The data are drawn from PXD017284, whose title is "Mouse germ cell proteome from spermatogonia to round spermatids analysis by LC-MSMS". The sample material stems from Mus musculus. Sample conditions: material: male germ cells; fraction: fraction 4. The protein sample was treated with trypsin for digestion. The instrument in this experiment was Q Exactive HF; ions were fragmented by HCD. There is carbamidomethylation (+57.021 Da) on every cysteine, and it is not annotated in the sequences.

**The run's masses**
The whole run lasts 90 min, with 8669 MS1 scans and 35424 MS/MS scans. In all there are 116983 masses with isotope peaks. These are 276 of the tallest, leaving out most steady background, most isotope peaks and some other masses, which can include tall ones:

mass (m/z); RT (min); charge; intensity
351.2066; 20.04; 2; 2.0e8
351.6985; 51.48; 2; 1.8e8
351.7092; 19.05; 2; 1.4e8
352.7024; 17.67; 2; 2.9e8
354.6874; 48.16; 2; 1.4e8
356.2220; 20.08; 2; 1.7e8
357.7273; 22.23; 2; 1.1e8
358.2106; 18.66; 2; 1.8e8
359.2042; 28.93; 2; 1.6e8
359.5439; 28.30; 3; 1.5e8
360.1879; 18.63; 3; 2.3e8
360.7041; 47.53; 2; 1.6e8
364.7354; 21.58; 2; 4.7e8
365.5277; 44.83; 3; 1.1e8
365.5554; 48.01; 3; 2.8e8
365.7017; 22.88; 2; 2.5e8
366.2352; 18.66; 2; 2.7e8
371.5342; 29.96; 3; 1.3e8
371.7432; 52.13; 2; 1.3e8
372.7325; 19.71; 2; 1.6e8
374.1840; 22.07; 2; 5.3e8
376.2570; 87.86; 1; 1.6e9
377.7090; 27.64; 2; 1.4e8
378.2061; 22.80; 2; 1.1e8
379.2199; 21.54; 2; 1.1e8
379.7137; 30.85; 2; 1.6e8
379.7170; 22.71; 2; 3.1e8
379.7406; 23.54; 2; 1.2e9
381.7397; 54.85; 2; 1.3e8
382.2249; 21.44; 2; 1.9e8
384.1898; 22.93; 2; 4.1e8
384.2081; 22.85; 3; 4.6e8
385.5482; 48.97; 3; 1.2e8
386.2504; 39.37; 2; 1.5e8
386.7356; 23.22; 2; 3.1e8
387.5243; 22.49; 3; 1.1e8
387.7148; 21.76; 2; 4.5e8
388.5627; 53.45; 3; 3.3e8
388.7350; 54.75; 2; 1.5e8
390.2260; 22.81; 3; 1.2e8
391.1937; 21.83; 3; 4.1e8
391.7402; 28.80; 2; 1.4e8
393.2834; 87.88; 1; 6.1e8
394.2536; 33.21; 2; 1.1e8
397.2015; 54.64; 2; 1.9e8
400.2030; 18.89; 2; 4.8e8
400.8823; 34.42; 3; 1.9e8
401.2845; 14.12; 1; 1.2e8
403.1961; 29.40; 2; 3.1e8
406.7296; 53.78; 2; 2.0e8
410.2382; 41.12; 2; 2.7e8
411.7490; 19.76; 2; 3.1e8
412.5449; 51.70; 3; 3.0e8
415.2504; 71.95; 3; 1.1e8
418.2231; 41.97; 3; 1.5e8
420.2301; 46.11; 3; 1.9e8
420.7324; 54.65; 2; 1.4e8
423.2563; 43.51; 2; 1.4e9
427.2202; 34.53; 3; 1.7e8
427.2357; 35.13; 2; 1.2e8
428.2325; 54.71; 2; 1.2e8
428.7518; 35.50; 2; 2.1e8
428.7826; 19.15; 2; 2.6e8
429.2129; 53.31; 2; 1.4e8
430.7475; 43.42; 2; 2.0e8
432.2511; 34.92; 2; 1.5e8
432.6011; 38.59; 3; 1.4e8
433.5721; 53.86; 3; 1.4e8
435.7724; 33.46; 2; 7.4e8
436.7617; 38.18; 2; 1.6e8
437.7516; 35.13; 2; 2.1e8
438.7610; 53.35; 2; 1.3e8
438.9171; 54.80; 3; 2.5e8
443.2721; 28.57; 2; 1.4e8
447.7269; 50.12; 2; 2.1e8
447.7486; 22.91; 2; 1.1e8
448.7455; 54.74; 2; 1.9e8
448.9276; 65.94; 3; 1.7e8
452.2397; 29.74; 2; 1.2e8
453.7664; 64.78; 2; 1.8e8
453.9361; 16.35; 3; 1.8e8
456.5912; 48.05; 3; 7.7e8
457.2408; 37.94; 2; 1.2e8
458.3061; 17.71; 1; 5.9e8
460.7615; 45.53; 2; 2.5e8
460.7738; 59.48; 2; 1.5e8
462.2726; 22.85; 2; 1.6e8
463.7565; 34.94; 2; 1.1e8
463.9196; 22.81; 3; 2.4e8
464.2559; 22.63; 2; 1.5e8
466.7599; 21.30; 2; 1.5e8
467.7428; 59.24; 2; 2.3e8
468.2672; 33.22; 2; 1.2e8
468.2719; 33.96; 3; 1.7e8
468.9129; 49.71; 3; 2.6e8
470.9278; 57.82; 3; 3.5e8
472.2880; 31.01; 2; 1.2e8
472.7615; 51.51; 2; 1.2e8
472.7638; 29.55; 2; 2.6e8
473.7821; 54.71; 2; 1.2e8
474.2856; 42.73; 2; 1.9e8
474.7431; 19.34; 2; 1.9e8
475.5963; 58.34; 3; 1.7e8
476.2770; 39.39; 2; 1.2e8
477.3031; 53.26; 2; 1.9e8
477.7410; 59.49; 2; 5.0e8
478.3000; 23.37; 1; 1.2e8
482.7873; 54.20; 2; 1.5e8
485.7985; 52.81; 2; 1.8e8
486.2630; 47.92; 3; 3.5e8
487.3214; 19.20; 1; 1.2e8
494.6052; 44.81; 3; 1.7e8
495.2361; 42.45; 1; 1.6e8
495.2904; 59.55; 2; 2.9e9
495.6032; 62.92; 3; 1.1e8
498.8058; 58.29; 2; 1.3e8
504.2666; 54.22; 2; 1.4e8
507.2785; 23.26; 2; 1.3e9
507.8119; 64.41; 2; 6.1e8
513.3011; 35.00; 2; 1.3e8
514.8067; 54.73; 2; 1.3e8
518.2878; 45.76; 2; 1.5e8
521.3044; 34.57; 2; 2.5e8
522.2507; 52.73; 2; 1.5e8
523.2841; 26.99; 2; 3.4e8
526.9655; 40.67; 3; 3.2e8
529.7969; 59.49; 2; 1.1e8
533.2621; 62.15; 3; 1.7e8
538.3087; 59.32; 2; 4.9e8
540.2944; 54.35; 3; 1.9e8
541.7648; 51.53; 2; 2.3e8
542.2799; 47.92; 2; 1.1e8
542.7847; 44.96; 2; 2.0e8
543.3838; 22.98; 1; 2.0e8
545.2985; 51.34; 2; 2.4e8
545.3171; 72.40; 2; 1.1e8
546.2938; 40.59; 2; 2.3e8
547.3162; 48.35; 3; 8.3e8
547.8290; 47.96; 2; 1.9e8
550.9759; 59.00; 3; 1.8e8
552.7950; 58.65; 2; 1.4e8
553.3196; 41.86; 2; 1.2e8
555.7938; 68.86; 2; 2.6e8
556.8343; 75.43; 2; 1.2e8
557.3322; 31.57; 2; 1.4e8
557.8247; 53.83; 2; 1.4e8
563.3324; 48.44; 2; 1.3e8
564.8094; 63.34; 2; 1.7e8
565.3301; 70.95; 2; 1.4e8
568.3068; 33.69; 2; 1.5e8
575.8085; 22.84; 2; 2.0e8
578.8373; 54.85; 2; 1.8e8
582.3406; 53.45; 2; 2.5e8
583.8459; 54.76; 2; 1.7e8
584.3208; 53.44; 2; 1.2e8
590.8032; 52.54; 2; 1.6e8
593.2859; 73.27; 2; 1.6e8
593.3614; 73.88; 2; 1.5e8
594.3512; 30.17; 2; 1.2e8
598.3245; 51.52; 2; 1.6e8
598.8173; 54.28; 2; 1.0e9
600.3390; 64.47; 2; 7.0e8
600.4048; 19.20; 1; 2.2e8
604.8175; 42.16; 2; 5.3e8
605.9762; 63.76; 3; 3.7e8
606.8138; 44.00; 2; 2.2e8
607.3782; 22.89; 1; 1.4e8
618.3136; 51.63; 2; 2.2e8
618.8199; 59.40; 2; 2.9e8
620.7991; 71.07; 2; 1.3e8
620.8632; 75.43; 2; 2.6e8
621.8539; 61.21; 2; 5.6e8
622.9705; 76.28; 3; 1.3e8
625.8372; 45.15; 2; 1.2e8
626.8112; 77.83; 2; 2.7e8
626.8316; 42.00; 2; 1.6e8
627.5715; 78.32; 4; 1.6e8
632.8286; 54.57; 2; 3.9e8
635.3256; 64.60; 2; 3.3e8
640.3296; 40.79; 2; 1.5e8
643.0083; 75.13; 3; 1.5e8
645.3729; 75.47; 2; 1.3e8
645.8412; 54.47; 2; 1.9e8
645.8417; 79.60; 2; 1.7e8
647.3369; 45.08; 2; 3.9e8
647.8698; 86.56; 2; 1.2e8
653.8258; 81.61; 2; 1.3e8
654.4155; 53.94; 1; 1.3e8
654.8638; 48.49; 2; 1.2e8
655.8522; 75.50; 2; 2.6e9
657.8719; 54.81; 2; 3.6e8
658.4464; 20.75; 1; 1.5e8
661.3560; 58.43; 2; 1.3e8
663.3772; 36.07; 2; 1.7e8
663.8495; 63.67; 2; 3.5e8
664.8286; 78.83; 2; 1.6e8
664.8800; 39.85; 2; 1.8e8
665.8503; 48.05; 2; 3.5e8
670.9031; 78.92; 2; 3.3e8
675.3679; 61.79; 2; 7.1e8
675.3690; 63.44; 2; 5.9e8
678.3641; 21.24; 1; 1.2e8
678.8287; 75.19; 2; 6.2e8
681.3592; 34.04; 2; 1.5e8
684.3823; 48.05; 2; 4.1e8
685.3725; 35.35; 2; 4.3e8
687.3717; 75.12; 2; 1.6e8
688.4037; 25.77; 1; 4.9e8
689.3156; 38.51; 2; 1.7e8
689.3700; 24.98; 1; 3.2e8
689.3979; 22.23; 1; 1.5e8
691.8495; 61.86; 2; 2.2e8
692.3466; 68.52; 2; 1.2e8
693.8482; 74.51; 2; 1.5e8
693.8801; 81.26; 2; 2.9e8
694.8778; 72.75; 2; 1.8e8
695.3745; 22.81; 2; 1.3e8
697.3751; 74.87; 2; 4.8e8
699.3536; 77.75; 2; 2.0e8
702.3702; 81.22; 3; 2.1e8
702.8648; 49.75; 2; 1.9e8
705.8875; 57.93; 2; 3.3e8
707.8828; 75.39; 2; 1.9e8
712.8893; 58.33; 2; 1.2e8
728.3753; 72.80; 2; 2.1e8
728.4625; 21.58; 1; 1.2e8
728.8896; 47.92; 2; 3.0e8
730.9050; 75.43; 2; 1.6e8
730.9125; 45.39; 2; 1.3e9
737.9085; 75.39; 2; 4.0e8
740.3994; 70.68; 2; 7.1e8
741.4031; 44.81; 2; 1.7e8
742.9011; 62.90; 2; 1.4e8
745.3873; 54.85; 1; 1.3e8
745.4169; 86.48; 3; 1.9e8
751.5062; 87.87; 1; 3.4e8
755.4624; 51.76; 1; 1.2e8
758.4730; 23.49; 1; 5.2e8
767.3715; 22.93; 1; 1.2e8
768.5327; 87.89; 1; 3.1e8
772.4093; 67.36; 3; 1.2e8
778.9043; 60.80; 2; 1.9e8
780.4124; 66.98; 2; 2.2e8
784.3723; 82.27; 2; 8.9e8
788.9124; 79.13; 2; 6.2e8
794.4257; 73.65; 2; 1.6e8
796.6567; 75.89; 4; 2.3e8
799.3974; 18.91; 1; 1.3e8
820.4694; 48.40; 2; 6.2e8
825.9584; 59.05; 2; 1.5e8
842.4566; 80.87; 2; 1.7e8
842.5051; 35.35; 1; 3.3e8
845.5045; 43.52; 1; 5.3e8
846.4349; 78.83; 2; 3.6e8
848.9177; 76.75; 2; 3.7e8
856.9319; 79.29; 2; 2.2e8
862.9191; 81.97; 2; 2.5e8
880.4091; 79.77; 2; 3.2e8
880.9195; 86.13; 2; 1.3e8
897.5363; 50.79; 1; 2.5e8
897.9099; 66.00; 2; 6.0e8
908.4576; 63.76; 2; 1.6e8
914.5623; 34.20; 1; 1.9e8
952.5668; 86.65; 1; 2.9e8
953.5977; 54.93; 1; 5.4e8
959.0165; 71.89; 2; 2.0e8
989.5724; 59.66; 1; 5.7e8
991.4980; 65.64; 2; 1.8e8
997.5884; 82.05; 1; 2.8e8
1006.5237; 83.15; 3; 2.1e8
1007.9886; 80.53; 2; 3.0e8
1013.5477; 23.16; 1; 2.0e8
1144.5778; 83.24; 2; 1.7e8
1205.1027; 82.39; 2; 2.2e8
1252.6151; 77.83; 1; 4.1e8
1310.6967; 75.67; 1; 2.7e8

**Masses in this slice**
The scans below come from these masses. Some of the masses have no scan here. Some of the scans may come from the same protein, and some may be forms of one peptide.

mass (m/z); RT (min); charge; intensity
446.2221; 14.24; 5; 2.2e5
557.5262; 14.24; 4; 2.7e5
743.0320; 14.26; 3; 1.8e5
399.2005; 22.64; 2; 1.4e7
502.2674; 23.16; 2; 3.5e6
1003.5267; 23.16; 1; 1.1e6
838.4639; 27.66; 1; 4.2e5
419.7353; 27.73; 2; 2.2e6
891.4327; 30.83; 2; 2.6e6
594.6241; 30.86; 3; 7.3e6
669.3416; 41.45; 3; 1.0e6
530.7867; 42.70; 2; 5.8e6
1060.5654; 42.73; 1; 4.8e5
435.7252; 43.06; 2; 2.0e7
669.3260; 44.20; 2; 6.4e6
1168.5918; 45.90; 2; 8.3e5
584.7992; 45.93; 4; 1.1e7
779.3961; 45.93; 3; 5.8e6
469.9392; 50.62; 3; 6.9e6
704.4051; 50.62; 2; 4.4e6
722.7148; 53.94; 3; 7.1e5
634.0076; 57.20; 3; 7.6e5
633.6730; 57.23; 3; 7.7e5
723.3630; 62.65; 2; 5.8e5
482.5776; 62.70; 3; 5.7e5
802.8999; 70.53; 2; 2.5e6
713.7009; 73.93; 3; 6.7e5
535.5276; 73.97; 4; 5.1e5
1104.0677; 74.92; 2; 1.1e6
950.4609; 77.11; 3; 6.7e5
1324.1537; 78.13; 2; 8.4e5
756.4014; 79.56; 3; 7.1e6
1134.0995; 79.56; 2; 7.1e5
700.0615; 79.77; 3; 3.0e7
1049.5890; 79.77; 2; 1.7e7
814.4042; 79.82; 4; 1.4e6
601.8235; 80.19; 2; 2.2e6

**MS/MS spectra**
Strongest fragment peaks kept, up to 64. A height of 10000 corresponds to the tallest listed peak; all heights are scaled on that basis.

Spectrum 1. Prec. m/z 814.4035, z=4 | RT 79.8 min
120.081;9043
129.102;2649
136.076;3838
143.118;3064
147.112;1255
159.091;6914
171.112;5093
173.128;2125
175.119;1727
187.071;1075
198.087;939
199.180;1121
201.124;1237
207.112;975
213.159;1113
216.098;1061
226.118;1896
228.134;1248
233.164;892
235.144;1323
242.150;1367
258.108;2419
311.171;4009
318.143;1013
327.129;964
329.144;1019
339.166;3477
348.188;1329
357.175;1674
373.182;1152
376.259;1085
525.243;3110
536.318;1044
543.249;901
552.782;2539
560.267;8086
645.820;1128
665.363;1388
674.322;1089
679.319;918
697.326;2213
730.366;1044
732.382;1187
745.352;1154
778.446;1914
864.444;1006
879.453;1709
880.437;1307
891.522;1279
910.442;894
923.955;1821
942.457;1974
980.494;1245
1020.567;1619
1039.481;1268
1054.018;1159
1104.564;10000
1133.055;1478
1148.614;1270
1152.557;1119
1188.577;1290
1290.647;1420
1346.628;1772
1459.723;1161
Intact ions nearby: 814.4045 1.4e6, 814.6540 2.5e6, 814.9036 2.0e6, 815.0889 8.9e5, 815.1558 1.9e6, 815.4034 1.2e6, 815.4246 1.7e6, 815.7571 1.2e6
Call: VAADASFTVQSAFLSNSVLGHLENVHPDNSK (prob. 0.99)
Peak annotations:
* 147.112 = y1
* 348.188 = y3
* 560.267 = y5
* 697.326 = y6
* 910.442 = y8
* 1039.481 = y9
* 1152.557 = y10
* 1346.628 = y12
* 1459.723 = y13
* 730.366 = y13^2
* 880.437 = y16^2
* 923.955 = y17^2
* 980.494 = y18^2
* 1054.018 = y19^2
* 1133.055 = y21^2
* 171.112 = b2
* 242.150 = b3
* 357.175 = b4
* 129.102 = y1-H2O
* 679.319 = y6-H2O
* 1188.577 = y22-NH3^2
* 339.166 = b4-H2O
* 745.352 = b8-H2O
* 143.118 = a2
* 173.128 = internal TV-CO
* 187.071 = internal AD
* 198.087 = internal QS-H2O
* 201.124 = internal TV
* 213.159 = internal VL
* 216.098 = internal QS
* 228.134 = internal VQ
* 258.108 = internal AAD
* 327.129 = internal PDN
* 329.144 = internal AADA
* 120.081 = Imm-F

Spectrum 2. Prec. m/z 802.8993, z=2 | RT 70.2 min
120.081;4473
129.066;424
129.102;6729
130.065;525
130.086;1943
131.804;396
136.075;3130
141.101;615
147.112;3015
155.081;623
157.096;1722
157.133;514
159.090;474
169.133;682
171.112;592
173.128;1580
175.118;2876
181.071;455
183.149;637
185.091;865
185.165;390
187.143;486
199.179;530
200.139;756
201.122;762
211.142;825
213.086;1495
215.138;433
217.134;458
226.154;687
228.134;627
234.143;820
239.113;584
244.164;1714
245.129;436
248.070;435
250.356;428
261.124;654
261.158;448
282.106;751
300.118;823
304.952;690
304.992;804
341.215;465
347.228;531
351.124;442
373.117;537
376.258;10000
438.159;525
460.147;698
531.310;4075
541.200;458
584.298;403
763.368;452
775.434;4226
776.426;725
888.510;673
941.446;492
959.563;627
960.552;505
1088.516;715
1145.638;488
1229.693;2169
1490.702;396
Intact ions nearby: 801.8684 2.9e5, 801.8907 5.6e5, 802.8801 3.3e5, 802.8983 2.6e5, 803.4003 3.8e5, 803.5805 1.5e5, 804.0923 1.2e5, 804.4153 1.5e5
Call: SPDCSVALPFPSISK (prob. 0.99)
Peak annotations:
* 147.112 = y1
* 234.143 = y2
* 347.228 = y3
* 531.310 = y5
* 775.434 = y7
* 888.510 = y8
* 959.563 = y9
* 1145.638 = y11
* 185.091 = b2
* 300.118 = b3
* 460.147 = b4
* 129.102 = y1-H2O
* 130.086 = y1-NH3
* 282.106 = b3-H2O
* 157.096 = a2
* 373.117 = internal PDC
* 120.081 = Imm-F

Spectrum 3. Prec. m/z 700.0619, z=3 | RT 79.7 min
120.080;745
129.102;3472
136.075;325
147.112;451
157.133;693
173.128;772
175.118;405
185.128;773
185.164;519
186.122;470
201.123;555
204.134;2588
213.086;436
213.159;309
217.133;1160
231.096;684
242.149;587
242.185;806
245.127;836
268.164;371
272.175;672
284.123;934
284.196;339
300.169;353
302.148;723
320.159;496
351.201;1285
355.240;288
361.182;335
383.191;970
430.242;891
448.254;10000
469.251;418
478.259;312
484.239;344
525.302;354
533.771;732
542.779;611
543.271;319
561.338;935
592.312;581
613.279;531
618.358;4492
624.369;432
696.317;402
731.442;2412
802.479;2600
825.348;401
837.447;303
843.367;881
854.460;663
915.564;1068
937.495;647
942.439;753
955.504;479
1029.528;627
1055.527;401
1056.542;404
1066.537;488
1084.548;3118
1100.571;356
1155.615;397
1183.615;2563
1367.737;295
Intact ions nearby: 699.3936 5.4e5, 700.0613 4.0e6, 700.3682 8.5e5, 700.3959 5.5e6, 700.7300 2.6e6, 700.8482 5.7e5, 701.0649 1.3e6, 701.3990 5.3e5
Call: KLPGEVTETEVIALGLPFGK (prob. 0.99)
Peak annotations:
* 147.112 = y1
* 204.134 = y2
* 351.201 = y3
* 448.254 = y4
* 561.338 = y5
* 618.358 = y6
* 731.442 = y7
* 802.479 = y8
* 915.564 = y9
* 242.185 = b2
* 525.302 = b5
* 624.369 = b6
* 854.460 = b8
* 955.504 = b9
* 478.259 = b9^2
* 1084.548 = b10
* 542.779 = b10^2
* 1183.615 = b11
* 592.312 = b11^2
* 1367.737 = b13
* 129.102 = y1-H2O
* 186.122 = y2-H2O
* 430.242 = y4-H2O
* 937.495 = b9-H2O
* 469.251 = b9-H2O^2
* 1066.537 = b10-H2O
* 533.771 = b10-H2O^2
* 1155.615 = a11
* 157.133 = internal IA-CO
* 173.128 = internal VT-CO
* 185.128 = internal IA
* 185.164 = internal VI-CO
* 201.123 = internal VT
* 213.086 = internal TE-H2O
* 213.159 = internal VI
* 217.133 = internal PF-CO
* 231.096 = internal TE
* 242.149 = internal ALG
* 245.127 = internal PF
* 268.164 = internal LPG
* 284.123 = internal PGE
* 284.196 = internal VIA
* 302.148 = internal PFG
* 383.191 = internal PGEV
* 484.239 = internal PGEVT
* 613.279 = internal PGEVTE
* 120.080 = Imm-F

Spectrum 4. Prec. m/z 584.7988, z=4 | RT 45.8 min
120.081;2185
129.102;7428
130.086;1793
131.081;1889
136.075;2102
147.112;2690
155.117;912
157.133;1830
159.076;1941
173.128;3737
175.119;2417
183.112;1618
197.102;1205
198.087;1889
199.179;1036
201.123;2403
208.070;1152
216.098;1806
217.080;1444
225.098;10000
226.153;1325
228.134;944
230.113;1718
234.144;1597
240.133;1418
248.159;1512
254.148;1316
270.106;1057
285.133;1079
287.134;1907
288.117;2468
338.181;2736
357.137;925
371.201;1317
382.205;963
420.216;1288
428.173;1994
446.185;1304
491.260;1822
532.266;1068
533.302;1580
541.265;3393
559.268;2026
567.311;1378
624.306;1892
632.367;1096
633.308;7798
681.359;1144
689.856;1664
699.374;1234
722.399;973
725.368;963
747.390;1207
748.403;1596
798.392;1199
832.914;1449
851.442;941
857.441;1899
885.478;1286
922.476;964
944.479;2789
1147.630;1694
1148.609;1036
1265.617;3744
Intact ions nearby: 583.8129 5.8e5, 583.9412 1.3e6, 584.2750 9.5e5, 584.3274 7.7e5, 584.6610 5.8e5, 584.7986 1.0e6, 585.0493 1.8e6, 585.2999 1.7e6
Call: LSASEALGSAALPSHSSAISQHSK (prob. 0.99)
Peak annotations:
* 147.112 = y1
* 234.144 = y2
* 371.201 = y3
* 699.374 = y6
* 857.441 = y8
* 944.479 = y9
* 541.265 = y10^2
* 1265.617 = y12
* 633.308 = y12^2
* 689.856 = y13^2
* 725.368 = y14^2
* 832.914 = y17^2
* 201.123 = b2
* 559.268 = b6
* 129.102 = y1-H2O
* 130.086 = y1-NH3
* 285.133 = y5-NH3^2
* 681.359 = y6-H2O
* 420.216 = y8-H2O^2
* 532.266 = y10-H2O^2
* 624.306 = y12-H2O^2
* 183.112 = b2-H2O
* 254.148 = b3-H2O
* 798.392 = b9-H2O
* 173.128 = a2
* 131.081 = internal SA-CO
* 159.076 = internal SA
* 197.102 = internal SH-CO
* 198.087 = internal SQ-H2O
* 216.098 = internal SQ
* 217.080 = internal SE
* 225.098 = internal SH
* 230.113 = internal SAA
* 270.106 = internal ASE-H2O
* 287.134 = internal GSAA
* 288.117 = internal ASE

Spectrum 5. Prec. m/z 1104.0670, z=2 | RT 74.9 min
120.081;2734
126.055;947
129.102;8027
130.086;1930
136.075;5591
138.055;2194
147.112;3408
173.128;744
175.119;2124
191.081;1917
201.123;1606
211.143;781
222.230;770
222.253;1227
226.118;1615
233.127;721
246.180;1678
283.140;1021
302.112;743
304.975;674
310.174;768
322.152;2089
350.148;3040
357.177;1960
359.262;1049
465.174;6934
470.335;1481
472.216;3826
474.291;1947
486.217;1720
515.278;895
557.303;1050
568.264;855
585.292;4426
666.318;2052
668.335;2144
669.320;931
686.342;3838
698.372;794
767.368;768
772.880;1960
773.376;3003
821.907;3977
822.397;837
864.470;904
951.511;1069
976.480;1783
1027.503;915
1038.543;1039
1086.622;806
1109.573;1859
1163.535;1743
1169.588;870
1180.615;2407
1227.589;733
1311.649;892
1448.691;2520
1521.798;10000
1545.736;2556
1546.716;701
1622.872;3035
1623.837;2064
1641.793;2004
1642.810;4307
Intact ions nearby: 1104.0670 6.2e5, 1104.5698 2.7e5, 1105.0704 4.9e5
Call: GNKGDITPLMAASSGGYLDIVK (prob. 0.99)
Peak annotations:
* 147.112 = y1
* 246.180 = y2
* 359.262 = y3
* 474.291 = y4
* 864.470 = y8
* 951.511 = y9
* 1038.543 = y10
* 1109.573 = y11
* 1180.615 = y12
* 1311.649 = y13
* 1521.798 = y15
* 1622.872 = y16
* 472.216 = b5
* 585.292 = b6
* 686.342 = b7
* 1169.588 = b12
* 129.102 = y1-H2O
* 130.086 = y1-NH3
* 283.140 = b3-NH3
* 568.264 = b6-NH3
* 668.335 = b7-H2O
* 669.320 = b7-NH3
* 557.303 = a6
* 211.143 = internal PL
* 136.075 = Imm-Y

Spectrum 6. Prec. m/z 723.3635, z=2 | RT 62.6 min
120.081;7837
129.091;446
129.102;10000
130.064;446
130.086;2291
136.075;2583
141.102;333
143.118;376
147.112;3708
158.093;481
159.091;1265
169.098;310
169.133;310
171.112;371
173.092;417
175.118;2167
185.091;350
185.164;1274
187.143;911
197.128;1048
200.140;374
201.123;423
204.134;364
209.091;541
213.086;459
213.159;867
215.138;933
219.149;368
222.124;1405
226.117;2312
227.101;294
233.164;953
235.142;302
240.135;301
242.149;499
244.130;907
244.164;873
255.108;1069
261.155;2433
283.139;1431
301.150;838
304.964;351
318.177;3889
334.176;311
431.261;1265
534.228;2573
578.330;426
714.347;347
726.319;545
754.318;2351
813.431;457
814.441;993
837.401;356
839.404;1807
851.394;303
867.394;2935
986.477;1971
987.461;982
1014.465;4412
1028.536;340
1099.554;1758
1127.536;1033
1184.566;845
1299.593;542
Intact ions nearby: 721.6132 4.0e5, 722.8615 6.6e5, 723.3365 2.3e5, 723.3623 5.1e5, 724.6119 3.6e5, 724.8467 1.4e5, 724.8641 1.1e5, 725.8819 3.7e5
Call: DRFDGYIFIGNK selected as M+1 (prob. 0.99)
Peak annotations:
* 147.112 = y1
* 261.155 = y2
* 318.177 = y3
* 431.261 = y4
* 578.330 = y5
* 534.228 = b4
* 754.318 = b6
* 867.394 = b7
* 1014.465 = b8
* 1127.536 = b9
* 1184.566 = b10
* 129.102 = y1-H2O
* 130.086 = y1-NH3
* 244.130 = y2-NH3
* 301.150 = y3-NH3
* 255.108 = b2-NH3
* 726.319 = a6
* 839.404 = a7
* 1099.554 = a9
* 714.347 = prec-NH3^2
* 143.118 = internal IG-CO
* 171.112 = internal IG
* 334.176 = internal GYI
* 120.081 = Imm-F
* 136.075 = Imm-Y

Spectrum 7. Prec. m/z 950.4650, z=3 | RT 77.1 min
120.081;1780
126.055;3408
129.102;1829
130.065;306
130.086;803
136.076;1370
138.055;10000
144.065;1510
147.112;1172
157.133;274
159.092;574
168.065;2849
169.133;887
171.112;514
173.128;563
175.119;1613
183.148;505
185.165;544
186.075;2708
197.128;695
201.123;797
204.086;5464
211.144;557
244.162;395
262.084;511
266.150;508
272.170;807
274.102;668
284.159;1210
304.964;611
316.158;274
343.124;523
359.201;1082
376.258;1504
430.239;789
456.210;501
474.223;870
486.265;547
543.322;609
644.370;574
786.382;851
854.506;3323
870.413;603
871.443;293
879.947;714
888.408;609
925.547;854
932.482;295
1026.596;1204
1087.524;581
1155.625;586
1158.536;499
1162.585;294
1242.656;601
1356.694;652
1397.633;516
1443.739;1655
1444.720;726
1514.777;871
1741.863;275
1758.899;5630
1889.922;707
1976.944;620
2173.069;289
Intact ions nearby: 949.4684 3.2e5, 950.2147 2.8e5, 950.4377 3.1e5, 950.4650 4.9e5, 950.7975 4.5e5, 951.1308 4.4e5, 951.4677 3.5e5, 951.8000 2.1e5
Call: unidentified

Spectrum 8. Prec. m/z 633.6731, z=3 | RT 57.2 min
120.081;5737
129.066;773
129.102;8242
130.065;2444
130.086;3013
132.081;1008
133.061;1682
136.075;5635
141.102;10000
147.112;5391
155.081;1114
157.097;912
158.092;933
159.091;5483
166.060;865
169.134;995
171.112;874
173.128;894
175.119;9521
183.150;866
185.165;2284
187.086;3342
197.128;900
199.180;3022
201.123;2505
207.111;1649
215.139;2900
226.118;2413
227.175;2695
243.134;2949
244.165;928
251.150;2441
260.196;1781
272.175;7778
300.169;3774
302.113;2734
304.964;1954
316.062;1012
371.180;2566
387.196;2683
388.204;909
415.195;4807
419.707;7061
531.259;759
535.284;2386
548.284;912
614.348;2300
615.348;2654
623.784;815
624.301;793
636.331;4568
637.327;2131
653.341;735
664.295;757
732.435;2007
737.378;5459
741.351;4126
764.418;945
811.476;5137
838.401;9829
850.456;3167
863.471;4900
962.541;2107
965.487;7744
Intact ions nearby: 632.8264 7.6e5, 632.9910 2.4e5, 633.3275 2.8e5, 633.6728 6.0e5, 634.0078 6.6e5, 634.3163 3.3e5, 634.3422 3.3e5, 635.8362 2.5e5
Call: VPIHTLAMVVPPQEPDR (prob. 0.99)
Peak annotations:
* 175.119 = y1
* 387.196 = y3
* 741.351 = y6
* 371.180 = y6^2
* 838.401 = y7
* 419.707 = y7^2
* 197.128 = b2
* 732.435 = b7
* 863.471 = b8
* 962.541 = b9
* 158.092 = y1-NH3
* 169.134 = a2
* 664.295 = internal PPQEPD

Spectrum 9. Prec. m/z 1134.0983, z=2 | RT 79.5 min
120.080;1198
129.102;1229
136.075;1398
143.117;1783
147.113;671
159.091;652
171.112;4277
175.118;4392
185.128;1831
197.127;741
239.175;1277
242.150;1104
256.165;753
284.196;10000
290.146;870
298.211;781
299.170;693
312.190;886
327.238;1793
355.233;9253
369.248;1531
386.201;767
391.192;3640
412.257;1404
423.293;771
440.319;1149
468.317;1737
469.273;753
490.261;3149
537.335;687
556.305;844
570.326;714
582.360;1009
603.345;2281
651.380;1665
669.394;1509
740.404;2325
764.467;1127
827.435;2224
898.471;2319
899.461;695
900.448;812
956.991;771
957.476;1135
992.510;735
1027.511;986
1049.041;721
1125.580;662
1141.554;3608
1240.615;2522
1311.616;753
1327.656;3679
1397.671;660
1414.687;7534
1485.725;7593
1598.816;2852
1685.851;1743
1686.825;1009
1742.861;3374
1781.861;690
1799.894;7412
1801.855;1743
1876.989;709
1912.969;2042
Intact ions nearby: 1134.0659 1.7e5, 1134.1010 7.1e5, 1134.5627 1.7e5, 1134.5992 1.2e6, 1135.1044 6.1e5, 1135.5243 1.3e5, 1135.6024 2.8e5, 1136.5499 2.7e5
Call: AVLALGGSLASSVNEASHLVTDR (prob. 0.99)
Peak annotations:
* 175.118 = y1
* 290.146 = y2
* 391.192 = y3
* 490.261 = y4
* 603.345 = y5
* 740.404 = y6
* 827.435 = y7
* 898.471 = y8
* 1027.511 = y9
* 1141.554 = y10
* 1240.615 = y11
* 1327.656 = y12
* 1414.687 = y13
* 1485.725 = y14
* 1598.816 = y15
* 1685.851 = y16
* 1742.861 = y17
* 1799.894 = y18
* 900.448 = y18^2
* 1912.969 = y19
* 956.991 = y19^2
* 992.510 = y20^2
* 1049.041 = y21^2
* 171.112 = b2
* 284.196 = b3
* 355.233 = b4
* 468.317 = b5
* 582.360 = b7
* 669.394 = b8
* 1397.671 = y13-NH3
* 1781.861 = y18-H2O
* 651.380 = b8-H2O
* 764.467 = b9-H2O
* 143.117 = a2
* 327.238 = a4
* 440.319 = a5
* 1125.580 = prec-NH3^2
* 185.128 = internal LA
* 242.150 = internal ALG
* 298.211 = internal LAL
* 299.170 = internal ALGG

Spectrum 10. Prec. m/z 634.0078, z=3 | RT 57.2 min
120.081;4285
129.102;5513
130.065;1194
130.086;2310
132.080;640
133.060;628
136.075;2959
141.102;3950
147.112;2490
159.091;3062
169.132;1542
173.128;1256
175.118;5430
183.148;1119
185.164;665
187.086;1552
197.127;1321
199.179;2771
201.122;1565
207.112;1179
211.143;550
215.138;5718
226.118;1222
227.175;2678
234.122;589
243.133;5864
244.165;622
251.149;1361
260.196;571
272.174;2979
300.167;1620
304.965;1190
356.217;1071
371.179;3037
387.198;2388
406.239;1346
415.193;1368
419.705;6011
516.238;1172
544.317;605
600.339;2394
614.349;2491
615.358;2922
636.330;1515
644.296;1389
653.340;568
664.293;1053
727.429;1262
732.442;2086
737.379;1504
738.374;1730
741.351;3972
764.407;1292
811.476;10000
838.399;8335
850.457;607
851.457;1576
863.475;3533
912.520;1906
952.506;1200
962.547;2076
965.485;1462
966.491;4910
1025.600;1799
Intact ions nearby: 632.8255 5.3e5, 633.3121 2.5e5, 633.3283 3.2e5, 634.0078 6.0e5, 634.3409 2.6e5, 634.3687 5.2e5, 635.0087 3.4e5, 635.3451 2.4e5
Call: VPIHTLAMVVPPQEPDR selected as M+1 (prob. 0.99)
Peak annotations:
* 175.118 = y1
* 387.198 = y3
* 516.238 = y4
* 644.296 = y5
* 741.351 = y6
* 371.179 = y6^2
* 838.399 = y7
* 419.705 = y7^2
* 197.127 = b2
* 732.442 = b7
* 863.475 = b8
* 962.547 = b9
* 169.132 = a2
* 664.293 = internal PPQEPD

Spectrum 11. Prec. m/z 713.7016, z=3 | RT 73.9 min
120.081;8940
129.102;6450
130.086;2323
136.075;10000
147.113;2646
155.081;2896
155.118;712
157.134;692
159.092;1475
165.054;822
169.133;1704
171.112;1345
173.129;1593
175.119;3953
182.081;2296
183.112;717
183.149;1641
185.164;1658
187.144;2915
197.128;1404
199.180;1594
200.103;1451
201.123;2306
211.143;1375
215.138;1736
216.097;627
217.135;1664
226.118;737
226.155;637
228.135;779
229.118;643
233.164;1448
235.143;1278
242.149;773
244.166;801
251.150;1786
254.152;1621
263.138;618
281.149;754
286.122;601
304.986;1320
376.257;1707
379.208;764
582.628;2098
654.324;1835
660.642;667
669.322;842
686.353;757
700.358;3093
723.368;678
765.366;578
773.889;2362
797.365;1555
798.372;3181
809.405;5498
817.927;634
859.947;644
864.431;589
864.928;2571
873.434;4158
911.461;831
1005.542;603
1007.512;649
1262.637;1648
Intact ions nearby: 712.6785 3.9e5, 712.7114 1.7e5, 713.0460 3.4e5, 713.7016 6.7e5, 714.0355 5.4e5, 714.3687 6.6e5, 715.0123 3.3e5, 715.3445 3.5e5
Call: QRPSAEELLTHHFAQLVY (prob. 0.99)
Peak annotations:
* 182.081 = y1
* 281.149 = y2
* 669.322 = b6
* 798.372 = b7
* 911.461 = b8
* 1262.637 = b11
* 700.358 = b12^2
* 773.889 = b13^2
* 809.405 = b14^2
* 873.434 = b15^2
* 263.138 = y2-H2O
* 723.368 = y6-NH3
* 1007.512 = b9-NH3
* 765.366 = b13-NH3^2
* 864.431 = b15-H2O^2
* 864.928 = b15-NH3^2
* 187.144 = internal LT-CO
* 197.128 = internal LT-H2O
* 200.103 = internal AQ
* 215.138 = internal LT
* 242.149 = internal QL
* 120.081 = Imm-F
* 136.075 = Imm-Y

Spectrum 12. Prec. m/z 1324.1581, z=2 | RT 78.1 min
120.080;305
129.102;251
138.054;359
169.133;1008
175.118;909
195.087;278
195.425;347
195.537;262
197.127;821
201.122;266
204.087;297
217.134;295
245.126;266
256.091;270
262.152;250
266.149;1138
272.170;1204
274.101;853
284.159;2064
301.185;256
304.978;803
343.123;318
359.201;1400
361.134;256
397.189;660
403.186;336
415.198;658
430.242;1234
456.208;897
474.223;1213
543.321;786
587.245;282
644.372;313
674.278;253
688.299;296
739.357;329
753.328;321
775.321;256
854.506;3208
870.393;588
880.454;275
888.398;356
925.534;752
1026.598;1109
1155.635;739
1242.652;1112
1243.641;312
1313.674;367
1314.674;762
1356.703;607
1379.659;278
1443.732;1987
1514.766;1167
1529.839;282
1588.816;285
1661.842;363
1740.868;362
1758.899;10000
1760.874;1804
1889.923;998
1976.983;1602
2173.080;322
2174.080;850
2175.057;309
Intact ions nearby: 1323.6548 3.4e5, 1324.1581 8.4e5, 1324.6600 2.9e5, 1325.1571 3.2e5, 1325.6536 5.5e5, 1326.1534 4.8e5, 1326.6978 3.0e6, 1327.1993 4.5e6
Call: ASDLSPVSMPFASNSETAPLTLASPR selected as M+1 (prob. 0.95); else ASDSLPVSMPFASNSETAPLTLASPR selected as M+1 (prob. 0.05)
The peaks leave doubt about the order of one residue pair.
Peak annotations for the first candidate:
* 175.118 = y1
* 272.170 = y2
* 359.201 = y3
* 430.242 = y4
* 543.321 = y5
* 644.372 = y6
* 854.506 = y8
* 925.534 = y9
* 1026.598 = y10
* 1155.635 = y11
* 1242.652 = y12
* 1356.703 = y13
* 1443.732 = y14
* 1514.766 = y15
* 1661.842 = y16
* 1758.899 = y17
* 1889.923 = y18
* 1976.983 = y19
* 2173.080 = y21
* 274.101 = b3
* 474.223 = b5
* 888.398 = b9
* 1740.868 = y17-H2O
* 256.091 = b3-H2O
* 456.208 = b5-H2O
* 739.357 = b8-H2O
* 870.393 = b9-H2O
* 1314.674 = prec-H2O^2
* 169.133 = internal PV-CO
* 197.127 = internal PV
* 201.122 = internal LS
* 217.134 = internal PF-CO
* 245.126 = internal PF
* 266.149 = internal SPV-H2O
* 284.159 = internal SPV
* 415.198 = internal PVSM
* 120.080 = Imm-F
* 2174.080 = y21 M+1

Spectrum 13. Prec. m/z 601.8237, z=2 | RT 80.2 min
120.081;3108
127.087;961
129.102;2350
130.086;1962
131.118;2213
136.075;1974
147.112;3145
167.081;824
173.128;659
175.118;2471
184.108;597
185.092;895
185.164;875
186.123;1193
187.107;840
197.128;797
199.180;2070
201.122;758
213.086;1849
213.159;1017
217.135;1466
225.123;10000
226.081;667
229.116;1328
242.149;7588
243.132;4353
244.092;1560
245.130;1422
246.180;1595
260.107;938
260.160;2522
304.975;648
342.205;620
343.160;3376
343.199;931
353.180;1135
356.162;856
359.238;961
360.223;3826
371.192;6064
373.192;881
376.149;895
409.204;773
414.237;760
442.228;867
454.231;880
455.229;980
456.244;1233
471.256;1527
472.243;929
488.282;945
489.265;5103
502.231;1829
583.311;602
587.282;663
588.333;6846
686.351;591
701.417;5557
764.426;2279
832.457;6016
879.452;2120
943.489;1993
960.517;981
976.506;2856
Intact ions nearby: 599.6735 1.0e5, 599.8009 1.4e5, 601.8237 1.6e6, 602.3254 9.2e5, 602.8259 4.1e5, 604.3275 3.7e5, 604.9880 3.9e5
Call: (ac)-SLQMIVENVK (prob. 0.99)
Peak annotations:
* 147.112 = y1
* 246.180 = y2
* 360.223 = y3
* 489.265 = y4
* 588.333 = y5
* 701.417 = y6
* 832.457 = y7
* 960.517 = y8
* 243.132 = b2
* 371.192 = b3
* 502.231 = b4
* 129.102 = y1-H2O
* 130.086 = y1-NH3
* 471.256 = y4-H2O
* 472.243 = y4-NH3
* 342.205 = y6-H2O^2
* 943.489 = y8-NH3
* 225.123 = b2-H2O
* 353.180 = b3-H2O
* 343.199 = a3
* 185.164 = internal IV-CO
* 201.122 = internal VE-CO
* 213.159 = internal IV
* 217.135 = internal MI-CO
* 226.081 = internal EN-H2O
* 229.116 = internal VE
* 242.149 = internal LQ
* 244.092 = internal EN
* 245.130 = internal MI
* 260.107 = internal QM
* 343.160 = internal VEN
* 373.192 = internal LQM
* 442.228 = internal VENV
* 456.244 = internal IVEN

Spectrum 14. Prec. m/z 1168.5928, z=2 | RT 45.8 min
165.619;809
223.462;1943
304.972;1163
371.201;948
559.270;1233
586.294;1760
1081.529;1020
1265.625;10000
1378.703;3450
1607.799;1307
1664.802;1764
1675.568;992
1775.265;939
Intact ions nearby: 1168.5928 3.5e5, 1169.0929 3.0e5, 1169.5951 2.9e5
Same neutral mass as scan 4, at another charge and at about the same time. Recurring here: scan 4's b6, y3 and y12.
Call: LSASEALGSAALPSHSSAISQHSK (prob. 0.90)
Peak annotations:
* 371.201 = y3
* 586.294 = y5
* 1081.529 = y10
* 1265.625 = y12
* 1378.703 = y13
* 1607.799 = y16
* 1664.802 = y17
* 559.270 = b6

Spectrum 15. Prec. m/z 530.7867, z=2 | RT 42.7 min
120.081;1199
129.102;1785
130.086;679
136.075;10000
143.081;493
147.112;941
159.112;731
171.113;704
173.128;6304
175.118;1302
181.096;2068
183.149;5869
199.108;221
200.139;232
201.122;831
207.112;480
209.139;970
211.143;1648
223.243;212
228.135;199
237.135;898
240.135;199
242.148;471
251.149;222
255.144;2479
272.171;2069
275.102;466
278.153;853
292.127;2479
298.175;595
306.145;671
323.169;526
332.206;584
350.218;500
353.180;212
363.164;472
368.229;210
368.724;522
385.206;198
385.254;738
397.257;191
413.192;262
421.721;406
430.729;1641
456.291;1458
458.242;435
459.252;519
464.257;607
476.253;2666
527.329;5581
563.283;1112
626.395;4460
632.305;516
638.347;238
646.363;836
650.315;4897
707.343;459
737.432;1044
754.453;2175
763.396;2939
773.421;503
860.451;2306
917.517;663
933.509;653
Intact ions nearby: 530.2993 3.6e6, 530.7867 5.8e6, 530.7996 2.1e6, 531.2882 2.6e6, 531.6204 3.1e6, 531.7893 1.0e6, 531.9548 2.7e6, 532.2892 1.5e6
Call: SLPLSSPTMK (prob. 0.99)
Peak annotations:
* 147.112 = y1
* 278.153 = y2
* 476.253 = y4
* 563.283 = y5
* 650.315 = y6
* 763.396 = y7
* 860.451 = y8
* 430.729 = y8^2
* 201.122 = b2
* 298.175 = b3
* 129.102 = y1-H2O
* 130.086 = y1-NH3
* 458.242 = y4-H2O
* 632.305 = y6-H2O
* 421.721 = y8-H2O^2
* 173.128 = a2
* 385.206 = internal PLSS
Likely co-fragmented peptide: AAYQVAALPR, 2+, precursor 530.30. Ions: b2 143.081, y1 175.118, y2 272.171, b3 306.145, y3 385.254, y4 456.291, y5 527.329, y6 626.395, y7 754.453, y8 917.517

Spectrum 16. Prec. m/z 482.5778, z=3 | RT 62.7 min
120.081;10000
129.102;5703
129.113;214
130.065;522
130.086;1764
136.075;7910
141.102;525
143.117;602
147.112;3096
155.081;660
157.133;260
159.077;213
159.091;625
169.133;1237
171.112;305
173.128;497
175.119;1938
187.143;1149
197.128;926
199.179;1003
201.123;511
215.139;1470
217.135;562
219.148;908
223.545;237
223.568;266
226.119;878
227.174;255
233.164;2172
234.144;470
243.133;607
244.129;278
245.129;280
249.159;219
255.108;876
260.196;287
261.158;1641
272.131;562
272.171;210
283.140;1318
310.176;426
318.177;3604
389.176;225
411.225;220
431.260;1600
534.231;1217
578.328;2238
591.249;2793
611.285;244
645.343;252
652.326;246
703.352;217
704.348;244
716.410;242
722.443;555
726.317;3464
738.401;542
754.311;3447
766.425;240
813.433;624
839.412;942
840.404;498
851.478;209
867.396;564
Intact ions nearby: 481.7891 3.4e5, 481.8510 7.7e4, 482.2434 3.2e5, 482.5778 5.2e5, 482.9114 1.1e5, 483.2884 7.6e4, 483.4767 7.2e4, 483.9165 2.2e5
Call: DRFDGYIFIGNK selected as M+1 (prob. 0.99)
Peak annotations:
* 147.112 = y1
* 261.158 = y2
* 318.177 = y3
* 431.260 = y4
* 578.328 = y5
* 272.131 = b2
* 534.231 = b4
* 591.249 = b5
* 754.311 = b6
* 867.396 = b7
* 129.102 = y1-H2O
* 130.086 = y1-NH3
* 244.129 = y2-NH3
* 255.108 = b2-NH3
* 726.317 = a6
* 143.117 = internal IG-CO
* 171.112 = internal IG
* 120.081 = Imm-F
* 129.113 = Imm-R
* 136.075 = Imm-Y

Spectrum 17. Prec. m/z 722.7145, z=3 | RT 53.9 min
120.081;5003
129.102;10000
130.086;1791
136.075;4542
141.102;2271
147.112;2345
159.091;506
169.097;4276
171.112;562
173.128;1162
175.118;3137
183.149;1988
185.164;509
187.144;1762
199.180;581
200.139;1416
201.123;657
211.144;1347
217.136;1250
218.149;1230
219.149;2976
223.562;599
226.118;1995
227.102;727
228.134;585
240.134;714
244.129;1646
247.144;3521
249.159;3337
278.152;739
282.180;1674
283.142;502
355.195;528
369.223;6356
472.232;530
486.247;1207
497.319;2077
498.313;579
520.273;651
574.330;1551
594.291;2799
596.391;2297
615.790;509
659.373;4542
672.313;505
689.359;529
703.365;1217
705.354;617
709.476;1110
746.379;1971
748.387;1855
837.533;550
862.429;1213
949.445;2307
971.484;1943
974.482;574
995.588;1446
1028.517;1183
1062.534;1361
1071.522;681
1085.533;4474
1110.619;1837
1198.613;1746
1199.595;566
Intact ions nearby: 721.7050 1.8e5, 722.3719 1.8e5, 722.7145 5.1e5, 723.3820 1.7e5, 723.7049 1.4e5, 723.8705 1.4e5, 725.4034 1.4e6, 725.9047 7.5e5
Call: APILQDCGSLN(deam)GTQIVKPPR selected as M+1 (prob. 0.90)
Peak annotations:
* 175.118 = y1
* 369.223 = y3
* 497.319 = y4
* 249.159 = y4^2
* 596.391 = y5
* 709.476 = y6
* 837.533 = y7
* 995.588 = y9
* 498.313 = y9^2
* 1110.619 = y10
* 169.097 = b2
* 282.180 = b3
* 141.102 = a2

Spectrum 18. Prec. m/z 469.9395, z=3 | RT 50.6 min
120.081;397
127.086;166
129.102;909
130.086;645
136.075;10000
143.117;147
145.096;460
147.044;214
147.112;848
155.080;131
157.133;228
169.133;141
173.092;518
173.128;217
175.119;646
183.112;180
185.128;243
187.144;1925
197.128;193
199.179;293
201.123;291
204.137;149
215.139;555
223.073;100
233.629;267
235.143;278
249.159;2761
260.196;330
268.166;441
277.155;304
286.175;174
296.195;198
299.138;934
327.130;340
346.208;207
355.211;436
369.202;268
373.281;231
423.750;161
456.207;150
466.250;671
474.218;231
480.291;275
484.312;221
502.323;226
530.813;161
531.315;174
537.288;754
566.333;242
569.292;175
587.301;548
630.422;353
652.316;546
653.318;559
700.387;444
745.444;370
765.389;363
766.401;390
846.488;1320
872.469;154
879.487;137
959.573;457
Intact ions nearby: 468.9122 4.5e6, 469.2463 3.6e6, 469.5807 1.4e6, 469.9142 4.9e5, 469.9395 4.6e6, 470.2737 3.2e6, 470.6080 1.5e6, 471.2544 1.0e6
Call: YIATITDKELLK (prob. 0.99)
Peak annotations:
* 147.112 = y1
* 260.196 = y2
* 373.281 = y3
* 187.144 = y3^2
* 502.323 = y4
* 630.422 = y5
* 745.444 = y6
* 846.488 = y7
* 423.750 = y7^2
* 959.573 = y8
* 480.291 = y8^2
* 530.813 = y9^2
* 566.333 = y10^2
* 277.155 = b2
* 129.102 = y1-H2O
* 130.086 = y1-NH3
* 484.312 = y4-H2O
* 249.159 = a2
* 145.096 = internal AT-CO
* 155.080 = internal AT-H2O
* 157.133 = internal IA-CO
* 173.092 = internal AT
* 185.128 = internal IA
* 197.128 = internal TI-H2O
* 215.139 = internal TI
* 268.166 = internal IAT-H2O
* 286.175 = internal IAT
* 474.218 = internal TDKE
* 136.075 = Imm-Y
* 531.315 = y9^2 M+1

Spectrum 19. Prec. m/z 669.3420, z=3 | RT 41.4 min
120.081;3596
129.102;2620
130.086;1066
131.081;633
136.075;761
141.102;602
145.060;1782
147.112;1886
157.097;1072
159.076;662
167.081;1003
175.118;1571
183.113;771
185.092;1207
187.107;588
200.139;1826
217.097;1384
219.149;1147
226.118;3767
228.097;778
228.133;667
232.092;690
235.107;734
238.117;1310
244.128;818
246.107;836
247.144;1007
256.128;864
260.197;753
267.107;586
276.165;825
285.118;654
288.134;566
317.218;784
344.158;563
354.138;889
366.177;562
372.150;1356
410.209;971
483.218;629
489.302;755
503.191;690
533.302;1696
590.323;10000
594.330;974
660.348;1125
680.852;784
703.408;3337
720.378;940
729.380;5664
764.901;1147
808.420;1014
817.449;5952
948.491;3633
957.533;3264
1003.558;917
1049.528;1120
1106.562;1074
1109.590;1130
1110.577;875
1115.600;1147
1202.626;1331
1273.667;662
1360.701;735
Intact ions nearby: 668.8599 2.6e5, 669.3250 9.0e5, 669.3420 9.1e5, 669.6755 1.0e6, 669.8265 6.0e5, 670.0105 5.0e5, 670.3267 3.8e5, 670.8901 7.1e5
Call: GSVFSAPSASGTPNKETAGLK (prob. 0.99)
Peak annotations:
* 147.112 = y1
* 260.197 = y2
* 317.218 = y3
* 489.302 = y5
* 957.533 = y9
* 1115.600 = y11
* 1202.626 = y12
* 1273.667 = y13
* 1360.701 = y14
* 680.852 = y14^2
* 729.380 = y15^2
* 764.901 = y16^2
* 808.420 = y17^2
* 145.060 = b2
* 244.128 = b3
* 129.102 = y1-H2O
* 130.086 = y1-NH3
* 720.378 = y15-H2O^2
* 226.118 = b3-H2O
* 228.097 = internal SAS-H2O
* 238.117 = internal SAP-H2O
* 246.107 = internal SAS
* 256.128 = internal SAP
* 120.081 = Imm-F
Likely co-fragmented peptide: SGSGTMNLGGSLTR, 2+, precursor 669.33. Ions: y1 175.118, b3 232.092, y2 276.165, y5 533.302, y6 590.323, y7 703.408, y8 817.449, y9 948.491, y11 1106.562

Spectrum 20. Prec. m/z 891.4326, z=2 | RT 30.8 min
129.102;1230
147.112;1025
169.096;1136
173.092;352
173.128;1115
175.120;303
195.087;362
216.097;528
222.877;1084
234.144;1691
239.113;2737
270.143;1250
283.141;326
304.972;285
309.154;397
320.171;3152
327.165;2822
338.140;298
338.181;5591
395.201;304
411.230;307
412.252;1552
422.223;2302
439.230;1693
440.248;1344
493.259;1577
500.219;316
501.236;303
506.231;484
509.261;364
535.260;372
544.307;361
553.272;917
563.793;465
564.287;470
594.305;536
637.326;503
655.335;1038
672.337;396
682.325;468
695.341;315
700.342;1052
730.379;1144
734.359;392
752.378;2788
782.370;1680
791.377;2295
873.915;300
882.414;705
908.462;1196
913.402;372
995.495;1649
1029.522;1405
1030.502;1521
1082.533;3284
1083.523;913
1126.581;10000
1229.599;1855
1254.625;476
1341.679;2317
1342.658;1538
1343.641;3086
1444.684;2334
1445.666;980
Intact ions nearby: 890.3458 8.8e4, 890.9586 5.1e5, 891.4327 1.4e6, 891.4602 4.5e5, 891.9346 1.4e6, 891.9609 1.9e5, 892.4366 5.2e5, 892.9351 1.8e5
Call: SIHTNFSSGVGTTATSSK (prob. 0.99)
Peak annotations:
* 147.112 = y1
* 234.144 = y2
* 422.223 = y4
* 493.259 = y5
* 594.305 = y6
* 752.378 = y8
* 908.462 = y10
* 995.495 = y11
* 1082.533 = y12
* 1229.599 = y13
* 1343.641 = y14
* 1444.684 = y15
* 791.377 = y16^2
* 338.181 = b3
* 439.230 = b4
* 553.272 = b5
* 700.342 = b6
* 1030.502 = b10
* 129.102 = y1-H2O
* 734.359 = y8-H2O
* 782.370 = y16-H2O^2
* 320.171 = b3-H2O
* 535.260 = b5-H2O
* 682.325 = b6-H2O
* 913.402 = b9-H2O
* 173.128 = a2
* 173.092 = internal TA
* 216.097 = internal TN
* 239.113 = internal HT

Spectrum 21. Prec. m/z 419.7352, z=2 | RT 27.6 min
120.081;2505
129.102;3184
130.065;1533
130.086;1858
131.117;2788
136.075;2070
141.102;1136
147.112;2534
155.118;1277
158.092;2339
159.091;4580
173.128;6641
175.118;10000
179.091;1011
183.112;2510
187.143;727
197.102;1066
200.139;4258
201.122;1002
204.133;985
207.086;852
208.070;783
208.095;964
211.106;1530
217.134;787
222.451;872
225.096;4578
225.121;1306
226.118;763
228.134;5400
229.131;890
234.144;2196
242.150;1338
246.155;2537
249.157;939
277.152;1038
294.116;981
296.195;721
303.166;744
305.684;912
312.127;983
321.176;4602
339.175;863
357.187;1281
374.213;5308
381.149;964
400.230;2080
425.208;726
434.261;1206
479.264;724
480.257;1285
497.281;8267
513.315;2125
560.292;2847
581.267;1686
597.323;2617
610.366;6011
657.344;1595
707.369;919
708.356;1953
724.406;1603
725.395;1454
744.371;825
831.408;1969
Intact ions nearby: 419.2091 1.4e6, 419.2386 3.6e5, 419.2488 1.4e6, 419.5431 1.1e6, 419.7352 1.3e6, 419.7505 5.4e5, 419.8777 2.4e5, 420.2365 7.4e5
Call: LQYLSSK (prob. 0.99)
Peak annotations:
* 147.112 = y1
* 234.144 = y2
* 321.176 = y3
* 434.261 = y4
* 597.323 = y5
* 242.150 = b2
* 129.102 = y1-H2O
* 130.086 = y1-NH3
* 303.166 = y3-H2O
* 707.369 = y6-H2O
* 708.356 = y6-NH3
* 225.121 = b2-NH3
* 136.075 = Imm-Y

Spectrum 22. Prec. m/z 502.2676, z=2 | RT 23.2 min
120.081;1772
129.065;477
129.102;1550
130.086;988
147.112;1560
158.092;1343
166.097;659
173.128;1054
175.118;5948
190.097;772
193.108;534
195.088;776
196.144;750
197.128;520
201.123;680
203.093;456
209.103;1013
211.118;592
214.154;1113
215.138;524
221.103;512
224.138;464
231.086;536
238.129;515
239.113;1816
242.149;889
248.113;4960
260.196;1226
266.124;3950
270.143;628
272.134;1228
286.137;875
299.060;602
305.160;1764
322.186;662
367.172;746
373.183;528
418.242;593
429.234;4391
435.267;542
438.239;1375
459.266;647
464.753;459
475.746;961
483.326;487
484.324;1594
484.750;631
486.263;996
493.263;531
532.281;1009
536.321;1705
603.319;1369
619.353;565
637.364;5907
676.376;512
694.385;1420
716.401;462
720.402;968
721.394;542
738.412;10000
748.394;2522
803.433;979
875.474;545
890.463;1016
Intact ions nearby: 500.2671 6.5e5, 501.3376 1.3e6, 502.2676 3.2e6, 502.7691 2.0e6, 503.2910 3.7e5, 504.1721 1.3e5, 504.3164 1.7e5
Call: GAHTTTLFR (prob. 0.99)
Peak annotations:
* 175.118 = y1
* 322.186 = y2
* 435.267 = y3
* 536.321 = y4
* 637.364 = y5
* 738.412 = y6
* 875.474 = y7
* 438.239 = y7^2
* 129.065 = b2
* 266.124 = b3
* 367.172 = b4
* 158.092 = y1-NH3
* 305.160 = y2-NH3
* 418.242 = y3-NH3
* 619.353 = y5-H2O
* 720.402 = y6-H2O
* 429.234 = y7-H2O^2
* 464.753 = y8-H2O^2
* 248.113 = b3-H2O
* 238.129 = a3
* 493.263 = prec-H2O^2
* 197.128 = internal TL-H2O
* 209.103 = internal AH
* 211.118 = internal HT-CO
* 215.138 = internal TL
* 221.103 = internal HT-H2O
* 239.113 = internal HT
* 120.081 = Imm-F
Likely co-fragmented peptide: ISSLASGNVR, 2+, precursor 502.28. Ions: b2 201.123, y5 532.281, y6 603.319, y7 716.401, y8 803.433, y9 890.463

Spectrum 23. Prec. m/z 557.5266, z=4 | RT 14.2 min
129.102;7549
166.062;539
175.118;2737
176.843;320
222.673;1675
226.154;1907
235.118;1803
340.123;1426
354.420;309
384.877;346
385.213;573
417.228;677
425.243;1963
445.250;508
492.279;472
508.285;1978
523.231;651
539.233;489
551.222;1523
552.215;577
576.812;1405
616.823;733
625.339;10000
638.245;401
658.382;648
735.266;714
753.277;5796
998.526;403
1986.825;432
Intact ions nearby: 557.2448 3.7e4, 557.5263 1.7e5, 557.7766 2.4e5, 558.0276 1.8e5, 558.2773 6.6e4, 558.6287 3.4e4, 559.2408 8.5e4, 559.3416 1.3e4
Call: (pyro)-QSSQHSDPKPHSNRPSTVVR (prob. 0.90)
Peak annotations:
* 175.118 = y1
* 658.382 = y6
* 508.285 = y9^2
* 576.812 = y10^2
* 384.877 = y10^3
* 625.339 = y11^2
* 417.228 = y11^3
* 492.279 = y13^3
* 551.222 = b5
* 638.245 = b6
* 753.277 = b7
* 998.526 = y9-NH3
* 616.823 = y11-NH3^2
* 735.266 = b7-H2O
* 226.154 = internal PK
* 235.118 = internal PH
* 340.123 = internal HSD

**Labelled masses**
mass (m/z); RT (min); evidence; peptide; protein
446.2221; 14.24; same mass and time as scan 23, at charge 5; (pyro)-QSSQHSDPKPHSNRPSTVVR; Katna1
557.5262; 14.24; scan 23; (pyro)-QSSQHSDPKPHSNRPSTVVR; Katna1
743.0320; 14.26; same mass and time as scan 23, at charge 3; (pyro)-QSSQHSDPKPHSNRPSTVVR; Katna1
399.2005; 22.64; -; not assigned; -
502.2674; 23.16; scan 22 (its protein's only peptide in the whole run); GAHTTTLFR; Smim8 (rests on one peptide)
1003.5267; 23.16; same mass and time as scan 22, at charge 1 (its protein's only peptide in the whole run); GAHTTTLFR; Smim8 (rests on one peptide)
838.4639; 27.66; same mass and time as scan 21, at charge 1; LQYLSSK; Ampd2
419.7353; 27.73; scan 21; LQYLSSK; Ampd2
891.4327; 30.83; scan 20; SIHTNFSSGVGTTATSSK; Ankhd1
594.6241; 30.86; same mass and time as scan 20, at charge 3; SIHTNFSSGVGTTATSSK; Ankhd1
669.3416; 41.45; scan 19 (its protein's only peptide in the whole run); GSVFSAPSASGTPNKETAGLK; Cald1 (rests on one peptide)
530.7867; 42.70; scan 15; SLPLSSPTMK; Ankhd1
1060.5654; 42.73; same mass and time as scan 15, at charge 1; SLPLSSPTMK; Ankhd1
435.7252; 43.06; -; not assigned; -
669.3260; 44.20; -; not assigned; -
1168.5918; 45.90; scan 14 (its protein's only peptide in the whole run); LSASEALGSAALPSHSSAISQHSK; Kgd4 (rests on one peptide)
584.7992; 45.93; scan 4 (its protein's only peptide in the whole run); LSASEALGSAALPSHSSAISQHSK; Kgd4 (rests on one peptide)
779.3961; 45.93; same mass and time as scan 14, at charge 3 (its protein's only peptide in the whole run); LSASEALGSAALPSHSSAISQHSK; Kgd4 (rests on one peptide)
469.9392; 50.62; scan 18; YIATITDKELLK; Ankhd1
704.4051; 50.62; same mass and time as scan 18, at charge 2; YIATITDKELLK; Ankhd1
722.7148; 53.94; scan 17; APILQDCGSLN(deam)GTQIVKPPR selected as M+1; Mdc1
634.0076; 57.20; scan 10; VPIHTLAMVVPPQEPDR selected as M+1; Ankhd1
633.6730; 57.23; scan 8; VPIHTLAMVVPPQEPDR; Ankhd1
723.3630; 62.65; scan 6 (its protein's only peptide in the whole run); DRFDGYIFIGNK selected as M+1; Upf3a (rests on one peptide)
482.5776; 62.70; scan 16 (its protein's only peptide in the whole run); DRFDGYIFIGNK selected as M+1; Upf3a (rests on one peptide)
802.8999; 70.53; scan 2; SPDCSVALPFPSISK; Mdc1
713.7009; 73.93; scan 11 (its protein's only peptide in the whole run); QRPSAEELLTHHFAQLVY; Map3k3 (rests on one peptide)
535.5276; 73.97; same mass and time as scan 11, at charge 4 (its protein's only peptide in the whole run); QRPSAEELLTHHFAQLVY; Map3k3 (rests on one peptide)
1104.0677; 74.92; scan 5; GNKGDITPLMAASSGGYLDIVK; Ankhd1
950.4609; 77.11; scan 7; not assigned; -
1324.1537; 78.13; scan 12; ASDLSPVSMPFASNSETAPLTLASPR selected as M+1; Ankhd1
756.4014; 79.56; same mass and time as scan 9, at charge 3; AVLALGGSLASSVNEASHLVTDR; Mdc1
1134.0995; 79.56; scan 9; AVLALGGSLASSVNEASHLVTDR; Mdc1
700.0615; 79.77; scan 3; KLPGEVTETEVIALGLPFGK; Ptbp2
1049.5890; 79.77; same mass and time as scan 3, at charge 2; KLPGEVTETEVIALGLPFGK; Ptbp2
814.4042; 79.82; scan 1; VAADASFTVQSAFLSNSVLGHLENVHPDNSK; Ankhd1
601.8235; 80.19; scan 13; (ac)-SLQMIVENVK; Katna1

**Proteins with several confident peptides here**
- Scans 1, 5, 8, 10, 12, 15, 18 and 20: 7 peptides of Ankyrin repeat and KH domain containing 1 (Ankhd1, E9PUR0). These scans cover residues 271-292, 721-737, 1396-1407, 1664-1673, 1786-1803, 2084-2109 and 2235-2265 of its 2548 residues.
- Scans 2, 9 and 17: 3 peptides of Mediator of DNA damage checkpoint protein 1 (Mdc1, Q5PSV9). These scans cover residues 59-73, 86-105 and 1526-1548 of its 1707 residues.
- Scans 13 and 23: 2 peptides of Katanin p60 ATPase-containing subunit A1 (Katna1, Q9WV86). These scans cover residues 2-11 and 116-135 of its 491 residues.